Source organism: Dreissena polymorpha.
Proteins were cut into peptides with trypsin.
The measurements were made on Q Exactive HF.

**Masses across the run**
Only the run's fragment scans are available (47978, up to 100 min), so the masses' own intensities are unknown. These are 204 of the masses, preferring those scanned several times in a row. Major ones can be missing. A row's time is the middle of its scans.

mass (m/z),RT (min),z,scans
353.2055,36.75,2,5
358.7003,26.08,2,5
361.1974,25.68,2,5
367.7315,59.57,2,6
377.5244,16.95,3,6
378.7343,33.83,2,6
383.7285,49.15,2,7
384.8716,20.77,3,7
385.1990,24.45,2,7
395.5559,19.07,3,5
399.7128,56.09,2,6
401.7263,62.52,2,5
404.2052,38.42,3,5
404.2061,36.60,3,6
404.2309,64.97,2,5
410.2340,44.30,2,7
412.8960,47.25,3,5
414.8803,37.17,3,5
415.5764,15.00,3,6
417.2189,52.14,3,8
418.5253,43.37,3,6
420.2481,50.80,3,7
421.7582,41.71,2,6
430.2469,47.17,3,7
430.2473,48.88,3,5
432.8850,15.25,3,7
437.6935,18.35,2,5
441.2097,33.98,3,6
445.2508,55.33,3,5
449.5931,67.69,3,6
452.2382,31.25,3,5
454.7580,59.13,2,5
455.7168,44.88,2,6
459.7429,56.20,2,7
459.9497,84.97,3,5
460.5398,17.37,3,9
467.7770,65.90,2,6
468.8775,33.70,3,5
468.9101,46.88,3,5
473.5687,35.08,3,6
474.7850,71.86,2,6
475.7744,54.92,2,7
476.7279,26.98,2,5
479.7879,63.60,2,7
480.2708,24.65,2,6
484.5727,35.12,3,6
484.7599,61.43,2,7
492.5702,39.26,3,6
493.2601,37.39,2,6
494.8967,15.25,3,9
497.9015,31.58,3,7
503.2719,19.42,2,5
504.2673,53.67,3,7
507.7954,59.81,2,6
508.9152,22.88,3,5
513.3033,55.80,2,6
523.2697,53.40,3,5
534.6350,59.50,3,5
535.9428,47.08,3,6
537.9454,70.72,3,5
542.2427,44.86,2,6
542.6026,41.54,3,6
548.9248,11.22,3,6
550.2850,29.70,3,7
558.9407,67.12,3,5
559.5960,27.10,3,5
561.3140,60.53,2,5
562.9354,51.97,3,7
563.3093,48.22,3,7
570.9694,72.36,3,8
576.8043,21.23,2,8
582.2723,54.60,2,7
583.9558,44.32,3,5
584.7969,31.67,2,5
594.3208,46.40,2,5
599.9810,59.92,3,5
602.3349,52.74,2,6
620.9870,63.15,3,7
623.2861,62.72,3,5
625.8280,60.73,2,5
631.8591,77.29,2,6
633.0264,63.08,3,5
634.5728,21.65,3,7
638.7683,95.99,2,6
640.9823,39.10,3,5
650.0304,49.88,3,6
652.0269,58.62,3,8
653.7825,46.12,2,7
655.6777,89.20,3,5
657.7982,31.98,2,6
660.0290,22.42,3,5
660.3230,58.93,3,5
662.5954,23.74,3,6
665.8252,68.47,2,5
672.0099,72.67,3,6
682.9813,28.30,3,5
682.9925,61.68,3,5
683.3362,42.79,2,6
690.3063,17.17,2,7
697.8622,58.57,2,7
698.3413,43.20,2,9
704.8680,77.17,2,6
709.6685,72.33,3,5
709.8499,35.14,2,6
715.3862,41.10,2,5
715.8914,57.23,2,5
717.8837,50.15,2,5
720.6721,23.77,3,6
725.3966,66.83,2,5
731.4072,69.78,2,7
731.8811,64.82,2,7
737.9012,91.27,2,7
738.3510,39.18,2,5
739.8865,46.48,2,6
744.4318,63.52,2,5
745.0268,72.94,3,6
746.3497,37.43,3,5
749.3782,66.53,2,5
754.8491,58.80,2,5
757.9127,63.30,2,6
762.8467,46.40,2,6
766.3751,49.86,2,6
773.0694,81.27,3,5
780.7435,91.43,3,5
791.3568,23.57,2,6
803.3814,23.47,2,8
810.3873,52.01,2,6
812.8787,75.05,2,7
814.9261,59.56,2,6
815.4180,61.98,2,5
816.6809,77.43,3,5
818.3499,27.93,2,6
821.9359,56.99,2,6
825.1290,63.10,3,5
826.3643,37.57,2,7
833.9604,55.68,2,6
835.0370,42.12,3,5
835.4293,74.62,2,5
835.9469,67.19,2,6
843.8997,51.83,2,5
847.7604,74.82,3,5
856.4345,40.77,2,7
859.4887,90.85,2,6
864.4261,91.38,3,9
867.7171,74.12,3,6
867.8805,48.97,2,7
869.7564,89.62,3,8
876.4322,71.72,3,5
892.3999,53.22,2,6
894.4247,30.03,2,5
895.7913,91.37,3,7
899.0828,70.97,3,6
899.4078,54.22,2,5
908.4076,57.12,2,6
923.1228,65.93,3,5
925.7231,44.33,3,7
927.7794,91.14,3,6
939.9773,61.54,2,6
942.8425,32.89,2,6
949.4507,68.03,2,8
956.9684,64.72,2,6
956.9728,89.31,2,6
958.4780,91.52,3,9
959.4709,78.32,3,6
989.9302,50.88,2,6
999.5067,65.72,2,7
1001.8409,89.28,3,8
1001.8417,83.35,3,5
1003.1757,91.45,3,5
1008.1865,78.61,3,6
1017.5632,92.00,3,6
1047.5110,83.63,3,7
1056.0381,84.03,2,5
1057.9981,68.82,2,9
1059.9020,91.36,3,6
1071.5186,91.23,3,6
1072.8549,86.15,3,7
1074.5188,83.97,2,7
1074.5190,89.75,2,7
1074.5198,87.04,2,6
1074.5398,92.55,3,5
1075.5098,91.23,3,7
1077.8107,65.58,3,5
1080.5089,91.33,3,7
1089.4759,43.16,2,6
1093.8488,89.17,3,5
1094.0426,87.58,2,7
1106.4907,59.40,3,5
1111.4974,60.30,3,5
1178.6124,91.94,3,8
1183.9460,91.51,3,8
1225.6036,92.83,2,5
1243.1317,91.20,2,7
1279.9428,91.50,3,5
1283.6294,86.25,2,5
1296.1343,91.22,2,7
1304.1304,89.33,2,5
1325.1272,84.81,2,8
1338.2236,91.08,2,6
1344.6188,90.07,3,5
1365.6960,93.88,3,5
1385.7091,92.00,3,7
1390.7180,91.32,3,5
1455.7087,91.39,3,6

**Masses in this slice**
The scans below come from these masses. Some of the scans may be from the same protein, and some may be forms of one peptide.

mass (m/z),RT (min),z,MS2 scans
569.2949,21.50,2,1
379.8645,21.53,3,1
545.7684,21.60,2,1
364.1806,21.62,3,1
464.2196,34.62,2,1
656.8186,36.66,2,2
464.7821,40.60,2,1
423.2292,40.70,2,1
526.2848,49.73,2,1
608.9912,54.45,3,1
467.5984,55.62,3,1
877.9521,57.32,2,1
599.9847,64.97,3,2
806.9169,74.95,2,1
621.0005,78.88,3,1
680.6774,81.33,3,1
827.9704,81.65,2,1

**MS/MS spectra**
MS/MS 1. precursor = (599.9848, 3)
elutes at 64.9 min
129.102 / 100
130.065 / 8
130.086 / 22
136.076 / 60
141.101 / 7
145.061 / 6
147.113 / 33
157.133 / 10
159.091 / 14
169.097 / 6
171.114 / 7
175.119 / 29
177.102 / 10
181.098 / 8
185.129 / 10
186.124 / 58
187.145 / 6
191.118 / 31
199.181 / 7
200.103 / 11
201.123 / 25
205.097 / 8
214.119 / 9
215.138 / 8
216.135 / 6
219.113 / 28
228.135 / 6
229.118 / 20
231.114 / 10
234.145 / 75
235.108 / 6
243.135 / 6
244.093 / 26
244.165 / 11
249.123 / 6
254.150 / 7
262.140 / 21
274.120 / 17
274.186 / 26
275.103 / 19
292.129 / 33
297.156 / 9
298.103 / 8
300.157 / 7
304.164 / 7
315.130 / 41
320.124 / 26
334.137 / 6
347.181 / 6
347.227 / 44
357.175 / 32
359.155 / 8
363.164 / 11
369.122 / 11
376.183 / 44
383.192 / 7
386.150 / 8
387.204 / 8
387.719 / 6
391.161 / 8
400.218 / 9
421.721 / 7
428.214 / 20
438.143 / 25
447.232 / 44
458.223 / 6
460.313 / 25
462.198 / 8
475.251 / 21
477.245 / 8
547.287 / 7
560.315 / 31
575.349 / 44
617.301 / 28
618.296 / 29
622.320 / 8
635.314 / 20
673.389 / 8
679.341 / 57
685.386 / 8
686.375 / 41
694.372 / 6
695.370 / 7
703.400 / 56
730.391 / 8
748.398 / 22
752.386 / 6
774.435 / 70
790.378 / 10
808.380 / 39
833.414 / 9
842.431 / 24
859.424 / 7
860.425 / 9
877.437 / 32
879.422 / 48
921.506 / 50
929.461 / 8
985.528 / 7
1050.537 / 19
Leading candidate: GKYQGTIEFAQDIISK (confidence 0.99)
Source protein: VWFD domain-containing protein (DPMN_085264, A0A9D3YFR2)
Peaks accounted for:
147.113,y1 +K
234.145,y2 +S
347.227,y3 +I
460.313,y4 +I
703.400,y6 +QD
774.435,y7 +A
387.719,y7++
921.506,y8 +F
1050.537,y9 +E
186.124,b2 +GK
477.245,b4 +YQ
635.314,b6 +GT
748.398,b7 +I
877.437,b8 +E
129.102,y1-H2O
130.086,y1-NH3
216.135,y2-H2O
685.386,y6-H2O
686.375,y6-NH3
169.097,b2-NH3
617.301,b6-H2O
730.391,b7-H2O
859.424,b8-H2O
315.130,AQD internal
357.175,QDI internal
400.218,QGTI internal
428.214,AQDI internal
462.198,FAQD internal
136.076,imm(Y)

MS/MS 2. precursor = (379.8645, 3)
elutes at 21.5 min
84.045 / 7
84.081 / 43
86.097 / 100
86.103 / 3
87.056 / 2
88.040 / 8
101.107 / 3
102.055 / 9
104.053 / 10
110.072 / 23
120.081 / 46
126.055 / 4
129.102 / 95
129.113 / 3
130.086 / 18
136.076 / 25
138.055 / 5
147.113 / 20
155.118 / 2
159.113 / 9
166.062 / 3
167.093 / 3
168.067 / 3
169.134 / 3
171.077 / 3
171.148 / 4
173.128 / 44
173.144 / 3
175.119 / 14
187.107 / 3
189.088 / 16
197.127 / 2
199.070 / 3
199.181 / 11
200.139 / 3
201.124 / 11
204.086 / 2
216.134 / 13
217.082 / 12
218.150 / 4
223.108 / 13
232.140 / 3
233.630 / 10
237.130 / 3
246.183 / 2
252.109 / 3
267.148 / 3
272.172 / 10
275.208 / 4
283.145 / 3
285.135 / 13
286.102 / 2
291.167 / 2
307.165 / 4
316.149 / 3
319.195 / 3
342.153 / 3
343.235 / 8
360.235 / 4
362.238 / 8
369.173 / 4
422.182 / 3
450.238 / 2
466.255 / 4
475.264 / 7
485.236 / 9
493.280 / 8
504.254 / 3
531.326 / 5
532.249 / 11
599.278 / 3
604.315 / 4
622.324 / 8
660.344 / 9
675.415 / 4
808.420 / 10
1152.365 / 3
Leading candidate: LSESVEMSKK (confidence 0.99)
Source protein: VWFD domain-containing protein (DPMN_085264, A0A9D3YFR2)
Peaks accounted for:
147.113,y1 +K
275.208,y2 +K
362.238,y3 +S
493.280,y4 +M
622.324,y5 +E
808.420,y7 +SV
201.124,b2 +LS
129.102,y1-H2O
130.086,y1-NH3
604.315,y5-H2O
173.128,a2
316.149,ESV internal
84.045,imm(E-H2O)
84.081,imm(K-NH3)
86.097,imm(L/I)
101.107,imm(K)
102.055,imm(E)
104.053,imm(M)

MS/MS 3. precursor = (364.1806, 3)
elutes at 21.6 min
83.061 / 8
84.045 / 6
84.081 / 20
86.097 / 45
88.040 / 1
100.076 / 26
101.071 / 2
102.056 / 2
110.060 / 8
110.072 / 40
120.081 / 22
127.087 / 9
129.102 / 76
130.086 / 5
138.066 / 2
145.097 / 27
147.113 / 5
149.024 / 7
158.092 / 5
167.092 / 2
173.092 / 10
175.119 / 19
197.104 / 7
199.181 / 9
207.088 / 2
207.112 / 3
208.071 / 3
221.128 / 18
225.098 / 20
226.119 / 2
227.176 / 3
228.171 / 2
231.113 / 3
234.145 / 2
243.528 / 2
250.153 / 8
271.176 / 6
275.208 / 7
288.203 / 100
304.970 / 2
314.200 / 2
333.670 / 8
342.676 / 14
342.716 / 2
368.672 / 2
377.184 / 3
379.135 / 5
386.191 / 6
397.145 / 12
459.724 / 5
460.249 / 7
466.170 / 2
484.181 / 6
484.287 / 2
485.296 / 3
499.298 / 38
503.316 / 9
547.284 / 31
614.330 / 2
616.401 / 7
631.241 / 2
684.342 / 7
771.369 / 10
Leading candidate: ATFSHSGDIR (confidence 0.99)
Source protein: VWFD domain-containing protein (DPMN_085264, A0A9D3YFR2)
Peaks accounted for:
175.119,y1 +R
288.203,y2 +I
460.249,y4 +GD
547.284,y5 +S
684.342,y6 +H
342.676,y6++
771.369,y7 +S
386.191,y7++
459.724,y8++ +F
173.092,b2 +AT
158.092,y1-NH3
271.176,y2-NH3
333.670,y6-H2O++
377.184,y7-H2O++
145.097,a2
197.104,SH-CO internal
207.088,SH-H2O internal
225.098,SH internal
397.145,HSGD internal
86.097,imm(L/I)
88.040,imm(D)
110.072,imm(H)
120.081,imm(F)

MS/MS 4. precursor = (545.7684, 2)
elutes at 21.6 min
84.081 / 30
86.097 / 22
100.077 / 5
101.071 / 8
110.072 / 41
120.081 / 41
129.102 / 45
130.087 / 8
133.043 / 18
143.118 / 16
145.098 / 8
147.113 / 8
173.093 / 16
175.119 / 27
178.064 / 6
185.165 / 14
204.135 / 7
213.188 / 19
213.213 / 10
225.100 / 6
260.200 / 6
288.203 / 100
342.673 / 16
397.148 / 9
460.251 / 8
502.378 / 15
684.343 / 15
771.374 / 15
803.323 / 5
The same neutral mass as scan 3, at another charge and at about the same time. Recurring here: that scan's b2, y1, y2, y4, y6, y6++ and y7.
Leading candidate: ATFSHSGDIR (confidence 0.99)
Source protein: VWFD domain-containing protein (DPMN_085264, A0A9D3YFR2)
Peaks accounted for:
175.119,y1 +R
288.203,y2 +I
460.251,y4 +GD
684.343,y6 +HS
342.673,y6++
771.374,y7 +S
173.093,b2 +AT
803.323,b8
145.098,a2
225.100,SH internal
397.148,HSGD internal
86.097,imm(L/I)
110.072,imm(H)
120.081,imm(F)

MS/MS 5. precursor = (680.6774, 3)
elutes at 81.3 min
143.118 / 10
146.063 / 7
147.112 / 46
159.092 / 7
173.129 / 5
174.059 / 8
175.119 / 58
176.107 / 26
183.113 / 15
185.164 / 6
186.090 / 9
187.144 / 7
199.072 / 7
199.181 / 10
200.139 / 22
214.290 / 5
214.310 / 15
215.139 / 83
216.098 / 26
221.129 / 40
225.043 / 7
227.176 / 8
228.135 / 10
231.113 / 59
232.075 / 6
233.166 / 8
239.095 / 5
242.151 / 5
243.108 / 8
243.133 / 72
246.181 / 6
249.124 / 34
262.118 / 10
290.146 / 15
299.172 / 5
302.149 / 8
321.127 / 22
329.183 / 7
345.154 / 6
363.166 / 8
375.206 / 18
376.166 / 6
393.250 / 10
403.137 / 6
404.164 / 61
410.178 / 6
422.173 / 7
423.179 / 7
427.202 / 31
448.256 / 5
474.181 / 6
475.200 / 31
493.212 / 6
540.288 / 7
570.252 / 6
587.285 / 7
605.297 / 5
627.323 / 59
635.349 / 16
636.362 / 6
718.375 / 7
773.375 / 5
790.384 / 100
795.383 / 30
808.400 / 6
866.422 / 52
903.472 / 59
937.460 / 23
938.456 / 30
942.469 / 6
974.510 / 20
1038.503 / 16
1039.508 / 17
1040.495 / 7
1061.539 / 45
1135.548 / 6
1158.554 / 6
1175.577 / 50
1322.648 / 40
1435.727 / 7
Leading candidate: IEFTNLFNSAIYSIHDR (confidence 0.99)
Source protein: VWFD domain-containing protein (DPMN_085264, A0A9D3YFR2)
Peaks accounted for:
175.119,y1 +R
290.146,y2 +D
427.202,y3 +H
540.288,y4 +I
627.323,y5 +S
790.384,y6 +Y
903.472,y7 +I
974.510,y8 +A
1061.539,y9 +S
1175.577,y10 +N
1322.648,y11 +F
1435.727,y12 +L
243.133,b2 +IE
605.297,b5 +FTN
718.375,b6 +L
410.178,y3-NH3
1158.554,y10-NH3
587.285,b5-H2O
215.139,a2
200.139,NL-CO internal
216.098,TN internal
221.129,FT-CO internal
228.135,NL internal
231.113,FT-H2O internal
249.124,FT internal
262.118,FN internal
329.183,TNL internal
345.154,FTN-H2O internal
363.166,FTN internal
375.206,NLF internal

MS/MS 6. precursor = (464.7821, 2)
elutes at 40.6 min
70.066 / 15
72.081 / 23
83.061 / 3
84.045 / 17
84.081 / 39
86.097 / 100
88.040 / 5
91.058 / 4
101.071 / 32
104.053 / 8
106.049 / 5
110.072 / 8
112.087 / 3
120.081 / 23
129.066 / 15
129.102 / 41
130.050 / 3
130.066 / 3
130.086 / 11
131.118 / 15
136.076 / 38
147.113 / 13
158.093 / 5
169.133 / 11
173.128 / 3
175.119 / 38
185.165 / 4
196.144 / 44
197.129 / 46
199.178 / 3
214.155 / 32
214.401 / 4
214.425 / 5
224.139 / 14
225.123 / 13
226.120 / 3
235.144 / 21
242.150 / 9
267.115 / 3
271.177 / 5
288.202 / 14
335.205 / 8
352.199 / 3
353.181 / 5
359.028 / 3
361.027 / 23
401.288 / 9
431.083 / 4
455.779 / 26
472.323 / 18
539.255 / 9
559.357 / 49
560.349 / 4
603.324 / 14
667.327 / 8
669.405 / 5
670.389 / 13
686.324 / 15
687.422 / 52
Leading candidate: QIQSAILR (confidence 0.99)
Source protein: VWFD domain-containing protein (DPMN_085264, A0A9D3YFR2)
Peaks accounted for:
175.119,y1 +R
288.202,y2 +L
401.288,y3 +I
472.323,y4 +A
559.357,y5 +S
687.422,y6 +Q
242.150,b2 +QI
158.093,y1-NH3
271.177,y2-NH3
669.405,y6-H2O
670.389,y6-NH3
335.205,y6-H2O++
224.139,b2-H2O
225.123,b2-NH3
352.199,b3-H2O
353.181,b3-NH3
101.071,a1
214.155,a2
455.779,prec-H2O++
84.045,imm(Q-NH3)
86.097,imm(L/I)
112.087,imm(R-NH3)

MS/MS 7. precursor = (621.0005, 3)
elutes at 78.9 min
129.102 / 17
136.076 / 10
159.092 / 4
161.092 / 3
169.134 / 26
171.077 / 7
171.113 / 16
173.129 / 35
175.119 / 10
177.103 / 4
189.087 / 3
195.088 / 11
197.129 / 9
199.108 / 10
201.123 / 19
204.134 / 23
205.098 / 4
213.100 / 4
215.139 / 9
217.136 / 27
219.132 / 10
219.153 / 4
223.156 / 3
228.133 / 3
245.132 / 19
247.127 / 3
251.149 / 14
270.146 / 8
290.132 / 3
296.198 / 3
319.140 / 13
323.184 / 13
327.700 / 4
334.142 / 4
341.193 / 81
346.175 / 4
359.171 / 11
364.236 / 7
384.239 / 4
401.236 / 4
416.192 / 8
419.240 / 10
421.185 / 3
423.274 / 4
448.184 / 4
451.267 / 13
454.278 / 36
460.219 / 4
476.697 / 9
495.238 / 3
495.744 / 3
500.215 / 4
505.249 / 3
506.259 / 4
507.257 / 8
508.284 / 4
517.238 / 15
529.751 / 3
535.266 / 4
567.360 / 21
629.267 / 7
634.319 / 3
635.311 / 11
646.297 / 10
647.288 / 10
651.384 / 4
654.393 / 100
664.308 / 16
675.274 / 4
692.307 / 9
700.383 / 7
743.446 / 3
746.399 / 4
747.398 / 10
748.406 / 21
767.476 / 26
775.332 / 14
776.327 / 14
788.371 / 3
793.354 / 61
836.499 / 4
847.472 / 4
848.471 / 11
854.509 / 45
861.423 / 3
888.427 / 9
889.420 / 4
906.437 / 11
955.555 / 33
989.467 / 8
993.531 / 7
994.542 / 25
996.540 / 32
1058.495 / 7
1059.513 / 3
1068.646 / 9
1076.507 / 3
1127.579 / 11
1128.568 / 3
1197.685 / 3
Leading candidate: TPFNGFELTSISLLHGK (confidence 0.98)
Source protein: a variant or close relative of VWFD domain-containing protein (DPMN_085264, A0A9D3YFR2)
Peaks accounted for:
204.134,y2 +GK
341.193,y3 +H
454.278,y4 +L
567.360,y5 +L
654.393,y6 +S
327.700,y6++
767.476,y7 +I
384.239,y7++
854.509,y8 +S
955.555,y9 +T
1068.646,y10 +L
1197.685,y11 +E
199.108,b2 +TP
346.175,b3 +F
460.219,b4 +N
517.238,b5 +G
664.308,b6 +F
793.354,b7 +E
906.437,b8 +L
129.102,y1-H2O
323.184,y3-H2O
836.499,y8-H2O
500.215,b5-NH3
646.297,b6-H2O
647.288,b6-NH3
776.327,b7-NH3
888.427,b8-H2O
989.467,b9-H2O
1076.507,b10-H2O
171.113,a2
161.092,TS-CO internal
171.077,TS-H2O internal
173.129,SI-CO internal
177.103,GF-CO internal
189.087,TS internal
195.088,HG internal
197.129,LT-H2O internal
201.123,SI internal
205.098,GF internal
215.139,LT internal
223.156,LH-CO internal
251.149,LH internal
319.140,FNG internal
334.142,GFE internal
359.171,PFN internal
364.236,LLH internal
401.236,SISL internal
416.192,PFNG internal
448.184,NGFE internal
451.267,SLLH internal
692.307,PFNGFE internal

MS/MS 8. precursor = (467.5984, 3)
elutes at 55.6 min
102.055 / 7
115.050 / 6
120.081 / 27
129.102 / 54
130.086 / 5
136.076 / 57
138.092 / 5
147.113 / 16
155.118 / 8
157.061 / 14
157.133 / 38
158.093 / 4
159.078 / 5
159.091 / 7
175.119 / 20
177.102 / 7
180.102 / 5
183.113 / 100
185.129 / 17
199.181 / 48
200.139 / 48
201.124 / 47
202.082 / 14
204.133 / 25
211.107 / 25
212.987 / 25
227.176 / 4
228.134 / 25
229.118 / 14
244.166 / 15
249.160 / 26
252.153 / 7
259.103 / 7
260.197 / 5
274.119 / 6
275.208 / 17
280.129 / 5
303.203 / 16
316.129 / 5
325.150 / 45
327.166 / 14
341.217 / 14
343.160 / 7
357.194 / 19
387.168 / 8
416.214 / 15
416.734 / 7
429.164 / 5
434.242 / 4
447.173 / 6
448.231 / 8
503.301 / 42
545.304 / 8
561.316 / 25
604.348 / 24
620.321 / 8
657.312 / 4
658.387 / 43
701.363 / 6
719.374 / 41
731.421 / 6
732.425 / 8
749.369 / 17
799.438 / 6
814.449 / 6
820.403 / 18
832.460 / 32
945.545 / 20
Leading candidate: EVNLIIDTPMKK (confidence 0.99)
Source protein: VWFD domain-containing protein (DPMN_085264, A0A9D3YFR2)
Peaks accounted for:
147.113,y1 +K
275.208,y2 +K
503.301,y4 +PM
252.153,y4++
604.348,y5 +T
719.374,y6 +D
832.460,y7 +I
416.734,y7++
945.545,y8 +I
229.118,b2 +EV
343.160,b3 +N
129.102,y1-H2O
130.086,y1-NH3
701.363,y6-H2O
814.449,y7-H2O
211.107,b2-H2O
325.150,b3-H2O
102.055,a1
201.124,a2
341.217,NLI internal
357.194,PMK internal

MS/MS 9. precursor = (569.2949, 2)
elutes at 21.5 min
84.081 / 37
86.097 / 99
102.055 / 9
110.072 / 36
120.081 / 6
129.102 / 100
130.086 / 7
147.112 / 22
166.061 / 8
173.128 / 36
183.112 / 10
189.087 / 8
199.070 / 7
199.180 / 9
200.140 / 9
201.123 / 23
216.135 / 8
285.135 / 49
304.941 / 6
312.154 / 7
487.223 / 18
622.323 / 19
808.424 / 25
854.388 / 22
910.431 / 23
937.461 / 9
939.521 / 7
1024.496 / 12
The same neutral mass as scan 2, in a different charge state and at about the same time. The peaks in common include that scan's b2, y1, y5 and y7.
Leading candidate: LSESVEMSKK (confidence 0.99)
Source protein: VWFD domain-containing protein (DPMN_085264, A0A9D3YFR2)
Peaks accounted for:
147.112,y1 +K
622.323,y5
808.424,y7 +SV
937.461,y8 +E
1024.496,y9 +S
201.123,b2 +LS
129.102,y1-H2O
130.086,y1-NH3
183.112,b2-H2O
312.154,b3-H2O
173.128,a2
216.135,SK internal
84.081,imm(K-NH3)
86.097,imm(L/I)
102.055,imm(E)

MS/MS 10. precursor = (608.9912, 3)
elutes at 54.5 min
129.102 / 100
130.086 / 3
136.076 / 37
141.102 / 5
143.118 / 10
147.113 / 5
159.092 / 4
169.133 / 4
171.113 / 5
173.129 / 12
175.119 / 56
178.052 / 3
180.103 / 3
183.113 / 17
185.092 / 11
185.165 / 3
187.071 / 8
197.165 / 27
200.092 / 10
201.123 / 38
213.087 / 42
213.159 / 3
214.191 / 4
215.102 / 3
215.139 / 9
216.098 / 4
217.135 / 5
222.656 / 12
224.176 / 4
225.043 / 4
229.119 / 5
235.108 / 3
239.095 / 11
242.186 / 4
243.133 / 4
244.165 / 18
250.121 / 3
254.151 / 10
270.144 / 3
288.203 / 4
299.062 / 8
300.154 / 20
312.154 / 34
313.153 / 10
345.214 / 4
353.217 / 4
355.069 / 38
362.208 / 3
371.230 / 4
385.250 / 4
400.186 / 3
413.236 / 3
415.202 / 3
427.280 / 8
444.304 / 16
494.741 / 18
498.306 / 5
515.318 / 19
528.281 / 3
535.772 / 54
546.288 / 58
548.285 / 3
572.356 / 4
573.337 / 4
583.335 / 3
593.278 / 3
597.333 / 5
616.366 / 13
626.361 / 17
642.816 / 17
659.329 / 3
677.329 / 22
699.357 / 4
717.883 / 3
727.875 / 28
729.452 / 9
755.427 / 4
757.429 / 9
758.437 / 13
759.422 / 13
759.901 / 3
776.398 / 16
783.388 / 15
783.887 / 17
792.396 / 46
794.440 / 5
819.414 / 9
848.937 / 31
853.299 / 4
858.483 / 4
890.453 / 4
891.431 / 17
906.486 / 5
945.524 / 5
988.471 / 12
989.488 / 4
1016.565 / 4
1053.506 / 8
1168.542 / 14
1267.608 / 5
Leading candidate: KIEGIVDYANYDLRR (confidence 0.99)
Source protein: VWFD domain-containing protein (DPMN_085264, A0A9D3YFR2)
Peaks accounted for:
175.119,y1 +R
444.304,y3 +LR
222.656,y3++
535.772,y8++
593.278,y9++ +D
642.816,y10++ +V
699.357,y11++ +I
727.875,y12++ +G
792.396,y13++ +E
848.937,y14++ +I
242.186,b2 +KI
371.230,b3 +E
755.427,b7
427.280,y3-NH3
819.414,y6-NH3
890.453,y7-NH3
1053.506,y8-NH3
1168.542,y9-NH3
1267.608,y10-NH3
783.388,y13-H2O++
783.887,y13-NH3++
224.176,b2-H2O
353.217,b3-H2O
214.191,a2
300.154,IEG internal
413.236,IEGI internal
548.285,YDLR internal
136.076,imm(Y)

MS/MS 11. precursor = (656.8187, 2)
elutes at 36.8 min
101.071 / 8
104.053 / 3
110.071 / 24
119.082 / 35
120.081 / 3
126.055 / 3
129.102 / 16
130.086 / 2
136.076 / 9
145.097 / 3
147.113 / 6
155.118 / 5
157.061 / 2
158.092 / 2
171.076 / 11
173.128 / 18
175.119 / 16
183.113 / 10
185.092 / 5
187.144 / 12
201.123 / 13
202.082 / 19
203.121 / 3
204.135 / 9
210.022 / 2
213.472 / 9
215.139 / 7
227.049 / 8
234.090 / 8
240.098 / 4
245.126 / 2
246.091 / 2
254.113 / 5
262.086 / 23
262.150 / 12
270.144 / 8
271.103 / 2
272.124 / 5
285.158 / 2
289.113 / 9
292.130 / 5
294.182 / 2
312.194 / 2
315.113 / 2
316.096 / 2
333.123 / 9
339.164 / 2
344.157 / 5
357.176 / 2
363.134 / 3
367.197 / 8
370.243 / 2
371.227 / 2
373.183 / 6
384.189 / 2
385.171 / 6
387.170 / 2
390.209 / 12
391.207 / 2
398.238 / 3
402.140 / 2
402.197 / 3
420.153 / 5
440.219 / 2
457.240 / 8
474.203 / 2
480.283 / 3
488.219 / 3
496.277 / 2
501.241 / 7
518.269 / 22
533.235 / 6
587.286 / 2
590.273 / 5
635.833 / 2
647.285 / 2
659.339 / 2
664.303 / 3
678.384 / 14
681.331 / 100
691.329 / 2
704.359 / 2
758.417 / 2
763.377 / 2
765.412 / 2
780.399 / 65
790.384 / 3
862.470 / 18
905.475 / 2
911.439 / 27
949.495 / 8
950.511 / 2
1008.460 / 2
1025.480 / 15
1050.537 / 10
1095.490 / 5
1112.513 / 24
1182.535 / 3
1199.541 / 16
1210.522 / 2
Leading candidate: LSSNMVYQQSR (confidence 0.99)
Source protein: VWFD domain-containing protein (DPMN_085264, A0A9D3YFR2)
Peaks accounted for:
175.119,y1 +R
262.150,y2 +S
390.209,y3 +Q
518.269,y4 +Q
681.331,y5 +Y
780.399,y6 +V
911.439,y7 +M
1025.480,y8 +N
1112.513,y9 +S
1199.541,y10 +S
201.123,b2 +LS
402.197,b4 +SN
533.235,b5 +M
158.092,y1-NH3
245.126,y2-NH3
373.183,y3-NH3
501.241,y4-NH3
664.303,y5-NH3
763.377,y6-NH3
1008.460,y8-NH3
1095.490,y9-NH3
183.113,b2-H2O
270.144,b3-H2O
384.189,b4-H2O
385.171,b4-NH3
173.128,a2
202.082,SN internal
246.091,NM internal
271.103,SSN-H2O internal
289.113,SSN internal
292.130,YQ internal
315.113,SNM-H2O internal
333.123,SNM internal
344.157,QQS internal
420.153,SSNM internal
101.071,imm(Q)
104.053,imm(M)
136.076,imm(Y)

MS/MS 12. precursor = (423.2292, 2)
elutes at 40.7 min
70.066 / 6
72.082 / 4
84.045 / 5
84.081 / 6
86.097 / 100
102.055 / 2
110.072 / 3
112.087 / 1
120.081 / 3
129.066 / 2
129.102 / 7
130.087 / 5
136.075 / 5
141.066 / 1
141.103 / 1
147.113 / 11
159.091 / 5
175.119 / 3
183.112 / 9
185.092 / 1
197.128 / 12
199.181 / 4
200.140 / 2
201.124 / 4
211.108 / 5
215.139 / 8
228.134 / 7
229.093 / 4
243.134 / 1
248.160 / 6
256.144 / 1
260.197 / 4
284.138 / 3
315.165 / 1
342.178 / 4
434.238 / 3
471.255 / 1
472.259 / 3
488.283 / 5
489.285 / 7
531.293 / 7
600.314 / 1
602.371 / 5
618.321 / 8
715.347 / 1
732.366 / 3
Leading candidate: LNSPWTK (confidence 0.99)
Source protein: VWFD domain-containing protein (DPMN_085264, A0A9D3YFR2)
Peaks accounted for:
147.113,y1 +K
248.160,y2 +T
434.238,y3 +W
531.293,y4 +P
618.321,y5 +S
732.366,y6 +N
228.134,b2 +LN
315.165,b3 +S
129.102,y1-H2O
130.087,y1-NH3
600.314,y5-H2O
715.347,y6-NH3
211.108,b2-NH3
200.140,a2
185.092,SP internal
256.144,PW-CO internal
284.138,PW internal
70.066,imm(P)
84.081,imm(K-NH3)
86.097,imm(L/I)
159.091,imm(W)

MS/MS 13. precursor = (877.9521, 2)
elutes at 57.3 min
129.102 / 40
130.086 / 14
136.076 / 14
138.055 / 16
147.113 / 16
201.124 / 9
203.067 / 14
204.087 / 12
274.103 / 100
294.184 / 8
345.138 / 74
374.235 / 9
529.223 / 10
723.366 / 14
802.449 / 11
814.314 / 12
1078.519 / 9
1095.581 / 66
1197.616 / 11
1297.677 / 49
Leading candidate: SDAAITTPFKGYENLK (confidence 0.99)
Source protein: a variant or close relative of VWFD domain-containing protein (DPMN_085264, A0A9D3YFR2)
Peaks accounted for:
147.113,y1 +K
374.235,y3 +NL
723.366,y6 +GYE
1095.581,y9 +PFK
1297.677,y11 +TT
203.067,b2 +SD
274.103,b3 +A
345.138,b4 +A
129.102,y1-H2O
130.086,y1-NH3
136.076,imm(Y)

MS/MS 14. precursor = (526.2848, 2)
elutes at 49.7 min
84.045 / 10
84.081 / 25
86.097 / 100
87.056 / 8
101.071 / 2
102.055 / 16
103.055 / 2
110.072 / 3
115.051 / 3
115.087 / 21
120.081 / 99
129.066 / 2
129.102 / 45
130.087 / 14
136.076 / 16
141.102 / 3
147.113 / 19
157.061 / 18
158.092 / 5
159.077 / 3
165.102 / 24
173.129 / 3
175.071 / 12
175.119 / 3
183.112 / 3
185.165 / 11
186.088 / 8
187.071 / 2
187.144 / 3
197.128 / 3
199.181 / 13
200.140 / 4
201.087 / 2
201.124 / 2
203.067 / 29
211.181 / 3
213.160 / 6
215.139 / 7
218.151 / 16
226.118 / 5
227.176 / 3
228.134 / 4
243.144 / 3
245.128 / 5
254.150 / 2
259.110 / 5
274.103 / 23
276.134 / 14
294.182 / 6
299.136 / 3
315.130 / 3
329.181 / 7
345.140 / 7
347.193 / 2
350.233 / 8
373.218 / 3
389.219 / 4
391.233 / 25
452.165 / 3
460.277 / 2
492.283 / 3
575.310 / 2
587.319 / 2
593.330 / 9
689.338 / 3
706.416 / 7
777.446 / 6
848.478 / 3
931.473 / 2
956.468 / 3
Leading candidate: SDAAITTPFK as its M+1 isotope (confidence 0.90)
Source protein: a variant or close relative of VWFD domain-containing protein (DPMN_085264, A0A9D3YFR2)
Peaks accounted for:
147.113,y1 +K
294.182,y2 +F
391.233,y3 +P
492.283,y4 +T
593.330,y5 +T
706.416,y6 +I
777.446,y7 +A
848.478,y8 +A
203.067,b2 +SD
274.103,b3 +A
345.140,b4 +A
129.102,y1-H2O
130.087,y1-NH3
575.310,y5-H2O
175.071,a2
159.077,DA-CO internal
187.071,DA internal
187.144,IT-CO internal
197.128,IT-H2O internal
215.139,IT internal
245.128,PF internal
84.081,imm(K-NH3)
86.097,imm(L/I)
120.081,imm(F)

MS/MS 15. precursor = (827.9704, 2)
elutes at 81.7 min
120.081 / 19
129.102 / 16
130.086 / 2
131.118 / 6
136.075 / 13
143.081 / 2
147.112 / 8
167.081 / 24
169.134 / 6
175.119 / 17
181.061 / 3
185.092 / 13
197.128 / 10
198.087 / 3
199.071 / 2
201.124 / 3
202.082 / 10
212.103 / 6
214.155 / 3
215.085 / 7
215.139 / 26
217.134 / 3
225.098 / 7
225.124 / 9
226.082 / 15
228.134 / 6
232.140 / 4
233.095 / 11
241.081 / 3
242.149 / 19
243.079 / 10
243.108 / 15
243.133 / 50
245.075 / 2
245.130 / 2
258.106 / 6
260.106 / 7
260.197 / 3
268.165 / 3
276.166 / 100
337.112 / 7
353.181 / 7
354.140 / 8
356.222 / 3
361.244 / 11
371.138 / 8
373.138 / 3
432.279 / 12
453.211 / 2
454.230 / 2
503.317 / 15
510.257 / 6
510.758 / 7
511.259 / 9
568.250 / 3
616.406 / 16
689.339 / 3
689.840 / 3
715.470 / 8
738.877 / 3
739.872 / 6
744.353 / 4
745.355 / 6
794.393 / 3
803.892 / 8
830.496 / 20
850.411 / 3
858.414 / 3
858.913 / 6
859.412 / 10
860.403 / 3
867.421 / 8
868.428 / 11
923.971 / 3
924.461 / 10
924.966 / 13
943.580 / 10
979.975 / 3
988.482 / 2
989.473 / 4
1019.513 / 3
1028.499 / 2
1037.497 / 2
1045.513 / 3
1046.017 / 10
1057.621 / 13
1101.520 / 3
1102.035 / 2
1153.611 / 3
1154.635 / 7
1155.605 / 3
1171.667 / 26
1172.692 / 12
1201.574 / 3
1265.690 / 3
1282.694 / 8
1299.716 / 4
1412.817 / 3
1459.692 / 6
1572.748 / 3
Leading candidate: IELQNNLDVLAATLK (confidence 0.99)
Source protein: VWFD domain-containing protein (DPMN_085264, A0A9D3YFR2)
Peaks accounted for:
147.112,y1 +K
260.197,y2 +L
361.244,y3 +T
432.279,y4 +A
503.317,y5 +A
616.406,y6 +L
715.470,y7 +V
830.496,y8 +D
943.580,y9 +L
1057.621,y10 +N
1171.667,y11 +N
1299.716,y12 +Q
1412.817,y13 +L
243.133,b2 +IE
356.222,b3 +L
129.102,y1-H2O
130.086,y1-NH3
1154.635,y11-NH3
1282.694,y12-NH3
225.124,b2-H2O
215.139,a2

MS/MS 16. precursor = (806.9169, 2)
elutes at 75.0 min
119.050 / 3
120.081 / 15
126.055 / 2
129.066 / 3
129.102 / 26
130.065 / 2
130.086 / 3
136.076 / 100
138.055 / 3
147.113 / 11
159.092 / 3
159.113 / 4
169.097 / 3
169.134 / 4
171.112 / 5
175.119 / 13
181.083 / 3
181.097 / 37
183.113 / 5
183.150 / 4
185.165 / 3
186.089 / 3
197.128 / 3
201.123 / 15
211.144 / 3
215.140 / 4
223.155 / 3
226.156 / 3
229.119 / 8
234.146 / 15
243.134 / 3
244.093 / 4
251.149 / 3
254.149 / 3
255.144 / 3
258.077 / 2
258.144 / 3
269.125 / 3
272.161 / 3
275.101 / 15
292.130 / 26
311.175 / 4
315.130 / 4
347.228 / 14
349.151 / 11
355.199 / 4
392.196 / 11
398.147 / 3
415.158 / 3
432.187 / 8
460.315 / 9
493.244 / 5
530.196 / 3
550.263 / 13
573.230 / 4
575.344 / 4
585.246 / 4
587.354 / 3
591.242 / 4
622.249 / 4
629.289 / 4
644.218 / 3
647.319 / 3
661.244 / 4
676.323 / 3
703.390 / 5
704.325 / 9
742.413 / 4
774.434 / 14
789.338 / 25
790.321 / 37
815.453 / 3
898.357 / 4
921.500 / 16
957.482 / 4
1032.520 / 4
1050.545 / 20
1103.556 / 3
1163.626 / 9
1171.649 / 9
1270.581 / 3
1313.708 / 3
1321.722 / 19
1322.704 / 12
Against scan 1, the neutral mass is about 185.11 Da lighter. Recurring here: that scan's y1, y2, y3, y4, y6, y7, y8 and y9. Moved by the same mass: scan 1's b4 to 292.130 (b2 here).
Leading candidate: YQGTIEFAQDIISK (confidence 0.99)
Source protein: VWFD domain-containing protein (DPMN_085264, A0A9D3YFR2)
Peaks accounted for:
147.113,y1 +K
234.146,y2 +S
347.228,y3 +I
460.315,y4 +I
575.344,y5 +D
703.390,y6 +Q
774.434,y7 +A
921.500,y8 +F
1050.545,y9 +E
1163.626,y10 +I
1321.722,y12 +GT
292.130,b2 +YQ
349.151,b3 +G
129.102,y1-H2O
130.086,y1-NH3
1032.520,y9-H2O
275.101,b2-NH3
432.187,b4-H2O
183.113,IS-H2O internal
186.089,QG internal
197.128,TI-H2O internal
201.123,IS internal
215.140,TI internal
229.119,DI internal
243.134,IE internal
244.093,QD internal
254.149,GTI-H2O internal
272.161,GTI internal
315.130,AQD internal
120.081,imm(F)
136.076,imm(Y)

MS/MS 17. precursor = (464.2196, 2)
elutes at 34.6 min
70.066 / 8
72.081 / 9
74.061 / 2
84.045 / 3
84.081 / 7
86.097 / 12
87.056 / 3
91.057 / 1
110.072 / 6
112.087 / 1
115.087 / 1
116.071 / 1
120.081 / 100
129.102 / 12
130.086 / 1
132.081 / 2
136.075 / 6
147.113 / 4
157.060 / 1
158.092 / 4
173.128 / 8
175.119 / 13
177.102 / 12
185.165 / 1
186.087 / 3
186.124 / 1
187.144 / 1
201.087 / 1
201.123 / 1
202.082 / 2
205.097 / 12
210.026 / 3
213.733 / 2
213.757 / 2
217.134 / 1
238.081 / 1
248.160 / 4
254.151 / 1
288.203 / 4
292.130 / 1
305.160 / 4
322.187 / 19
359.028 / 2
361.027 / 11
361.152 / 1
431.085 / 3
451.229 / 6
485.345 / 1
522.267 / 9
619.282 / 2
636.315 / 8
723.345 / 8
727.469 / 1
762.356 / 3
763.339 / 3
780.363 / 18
Leading candidate: FGSNAEFR (confidence 0.99)
Source protein: VWFD domain-containing protein (DPMN_085264, A0A9D3YFR2)
Peaks accounted for:
175.119,y1 +R
322.187,y2 +F
451.229,y3 +E
522.267,y4 +A
636.315,y5 +N
723.345,y6 +S
780.363,y7 +G
205.097,b2 +FG
292.130,b3 +S
158.092,y1-NH3
305.160,y2-NH3
619.282,y5-NH3
762.356,y7-H2O
763.339,y7-NH3
177.102,a2
186.087,NA internal
201.087,AE internal
202.082,SN internal
84.045,imm(E-H2O)
87.056,imm(N)
112.087,imm(R-NH3)
120.081,imm(F)

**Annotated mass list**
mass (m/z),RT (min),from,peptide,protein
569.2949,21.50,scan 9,LSESVEMSKK,VWFD domain-containing protein (A0A9D3YFR2)
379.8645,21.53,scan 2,LSESVEMSKK,VWFD domain-containing protein (A0A9D3YFR2)
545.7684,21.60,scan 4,ATFSHSGDIR,VWFD domain-containing protein (A0A9D3YFR2)
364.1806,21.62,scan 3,ATFSHSGDIR,VWFD domain-containing protein (A0A9D3YFR2)
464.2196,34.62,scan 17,FGSNAEFR,VWFD domain-containing protein (A0A9D3YFR2)
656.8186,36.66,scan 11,LSSNMVYQQSR,VWFD domain-containing protein (A0A9D3YFR2)
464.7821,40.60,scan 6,QIQSAILR,VWFD domain-containing protein (A0A9D3YFR2)
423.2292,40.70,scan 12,LNSPWTK,VWFD domain-containing protein (A0A9D3YFR2)
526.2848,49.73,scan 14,SDAAITTPFK as its M+1 isotope,a variant or close relative of VWFD domain-containing protein (A0A9D3YFR2)
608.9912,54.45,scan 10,KIEGIVDYANYDLRR,VWFD domain-containing protein (A0A9D3YFR2)
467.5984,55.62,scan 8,EVNLIIDTPMKK,VWFD domain-containing protein (A0A9D3YFR2)
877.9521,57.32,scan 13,SDAAITTPFKGYENLK,a variant or close relative of VWFD domain-containing protein (A0A9D3YFR2)
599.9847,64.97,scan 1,GKYQGTIEFAQDIISK,VWFD domain-containing protein (A0A9D3YFR2)
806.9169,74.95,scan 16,YQGTIEFAQDIISK,VWFD domain-containing protein (A0A9D3YFR2)
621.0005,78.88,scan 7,TPFNGFELTSISLLHGK,a variant or close relative of VWFD domain-containing protein (A0A9D3YFR2)
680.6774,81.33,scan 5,IEFTNLFNSAIYSIHDR,VWFD domain-containing protein (A0A9D3YFR2)
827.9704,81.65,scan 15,IELQNNLDVLAATLK,VWFD domain-containing protein (A0A9D3YFR2)

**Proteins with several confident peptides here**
- Scans 1, 2, 3, 4, 5, 6, 7, 8, 9, 10, 11, 12, 13, 14, 15, 16 and 17: 15 peptides of VWFD domain-containing protein (DPMN_085264, A0A9D3YFR2) or of its close relatives.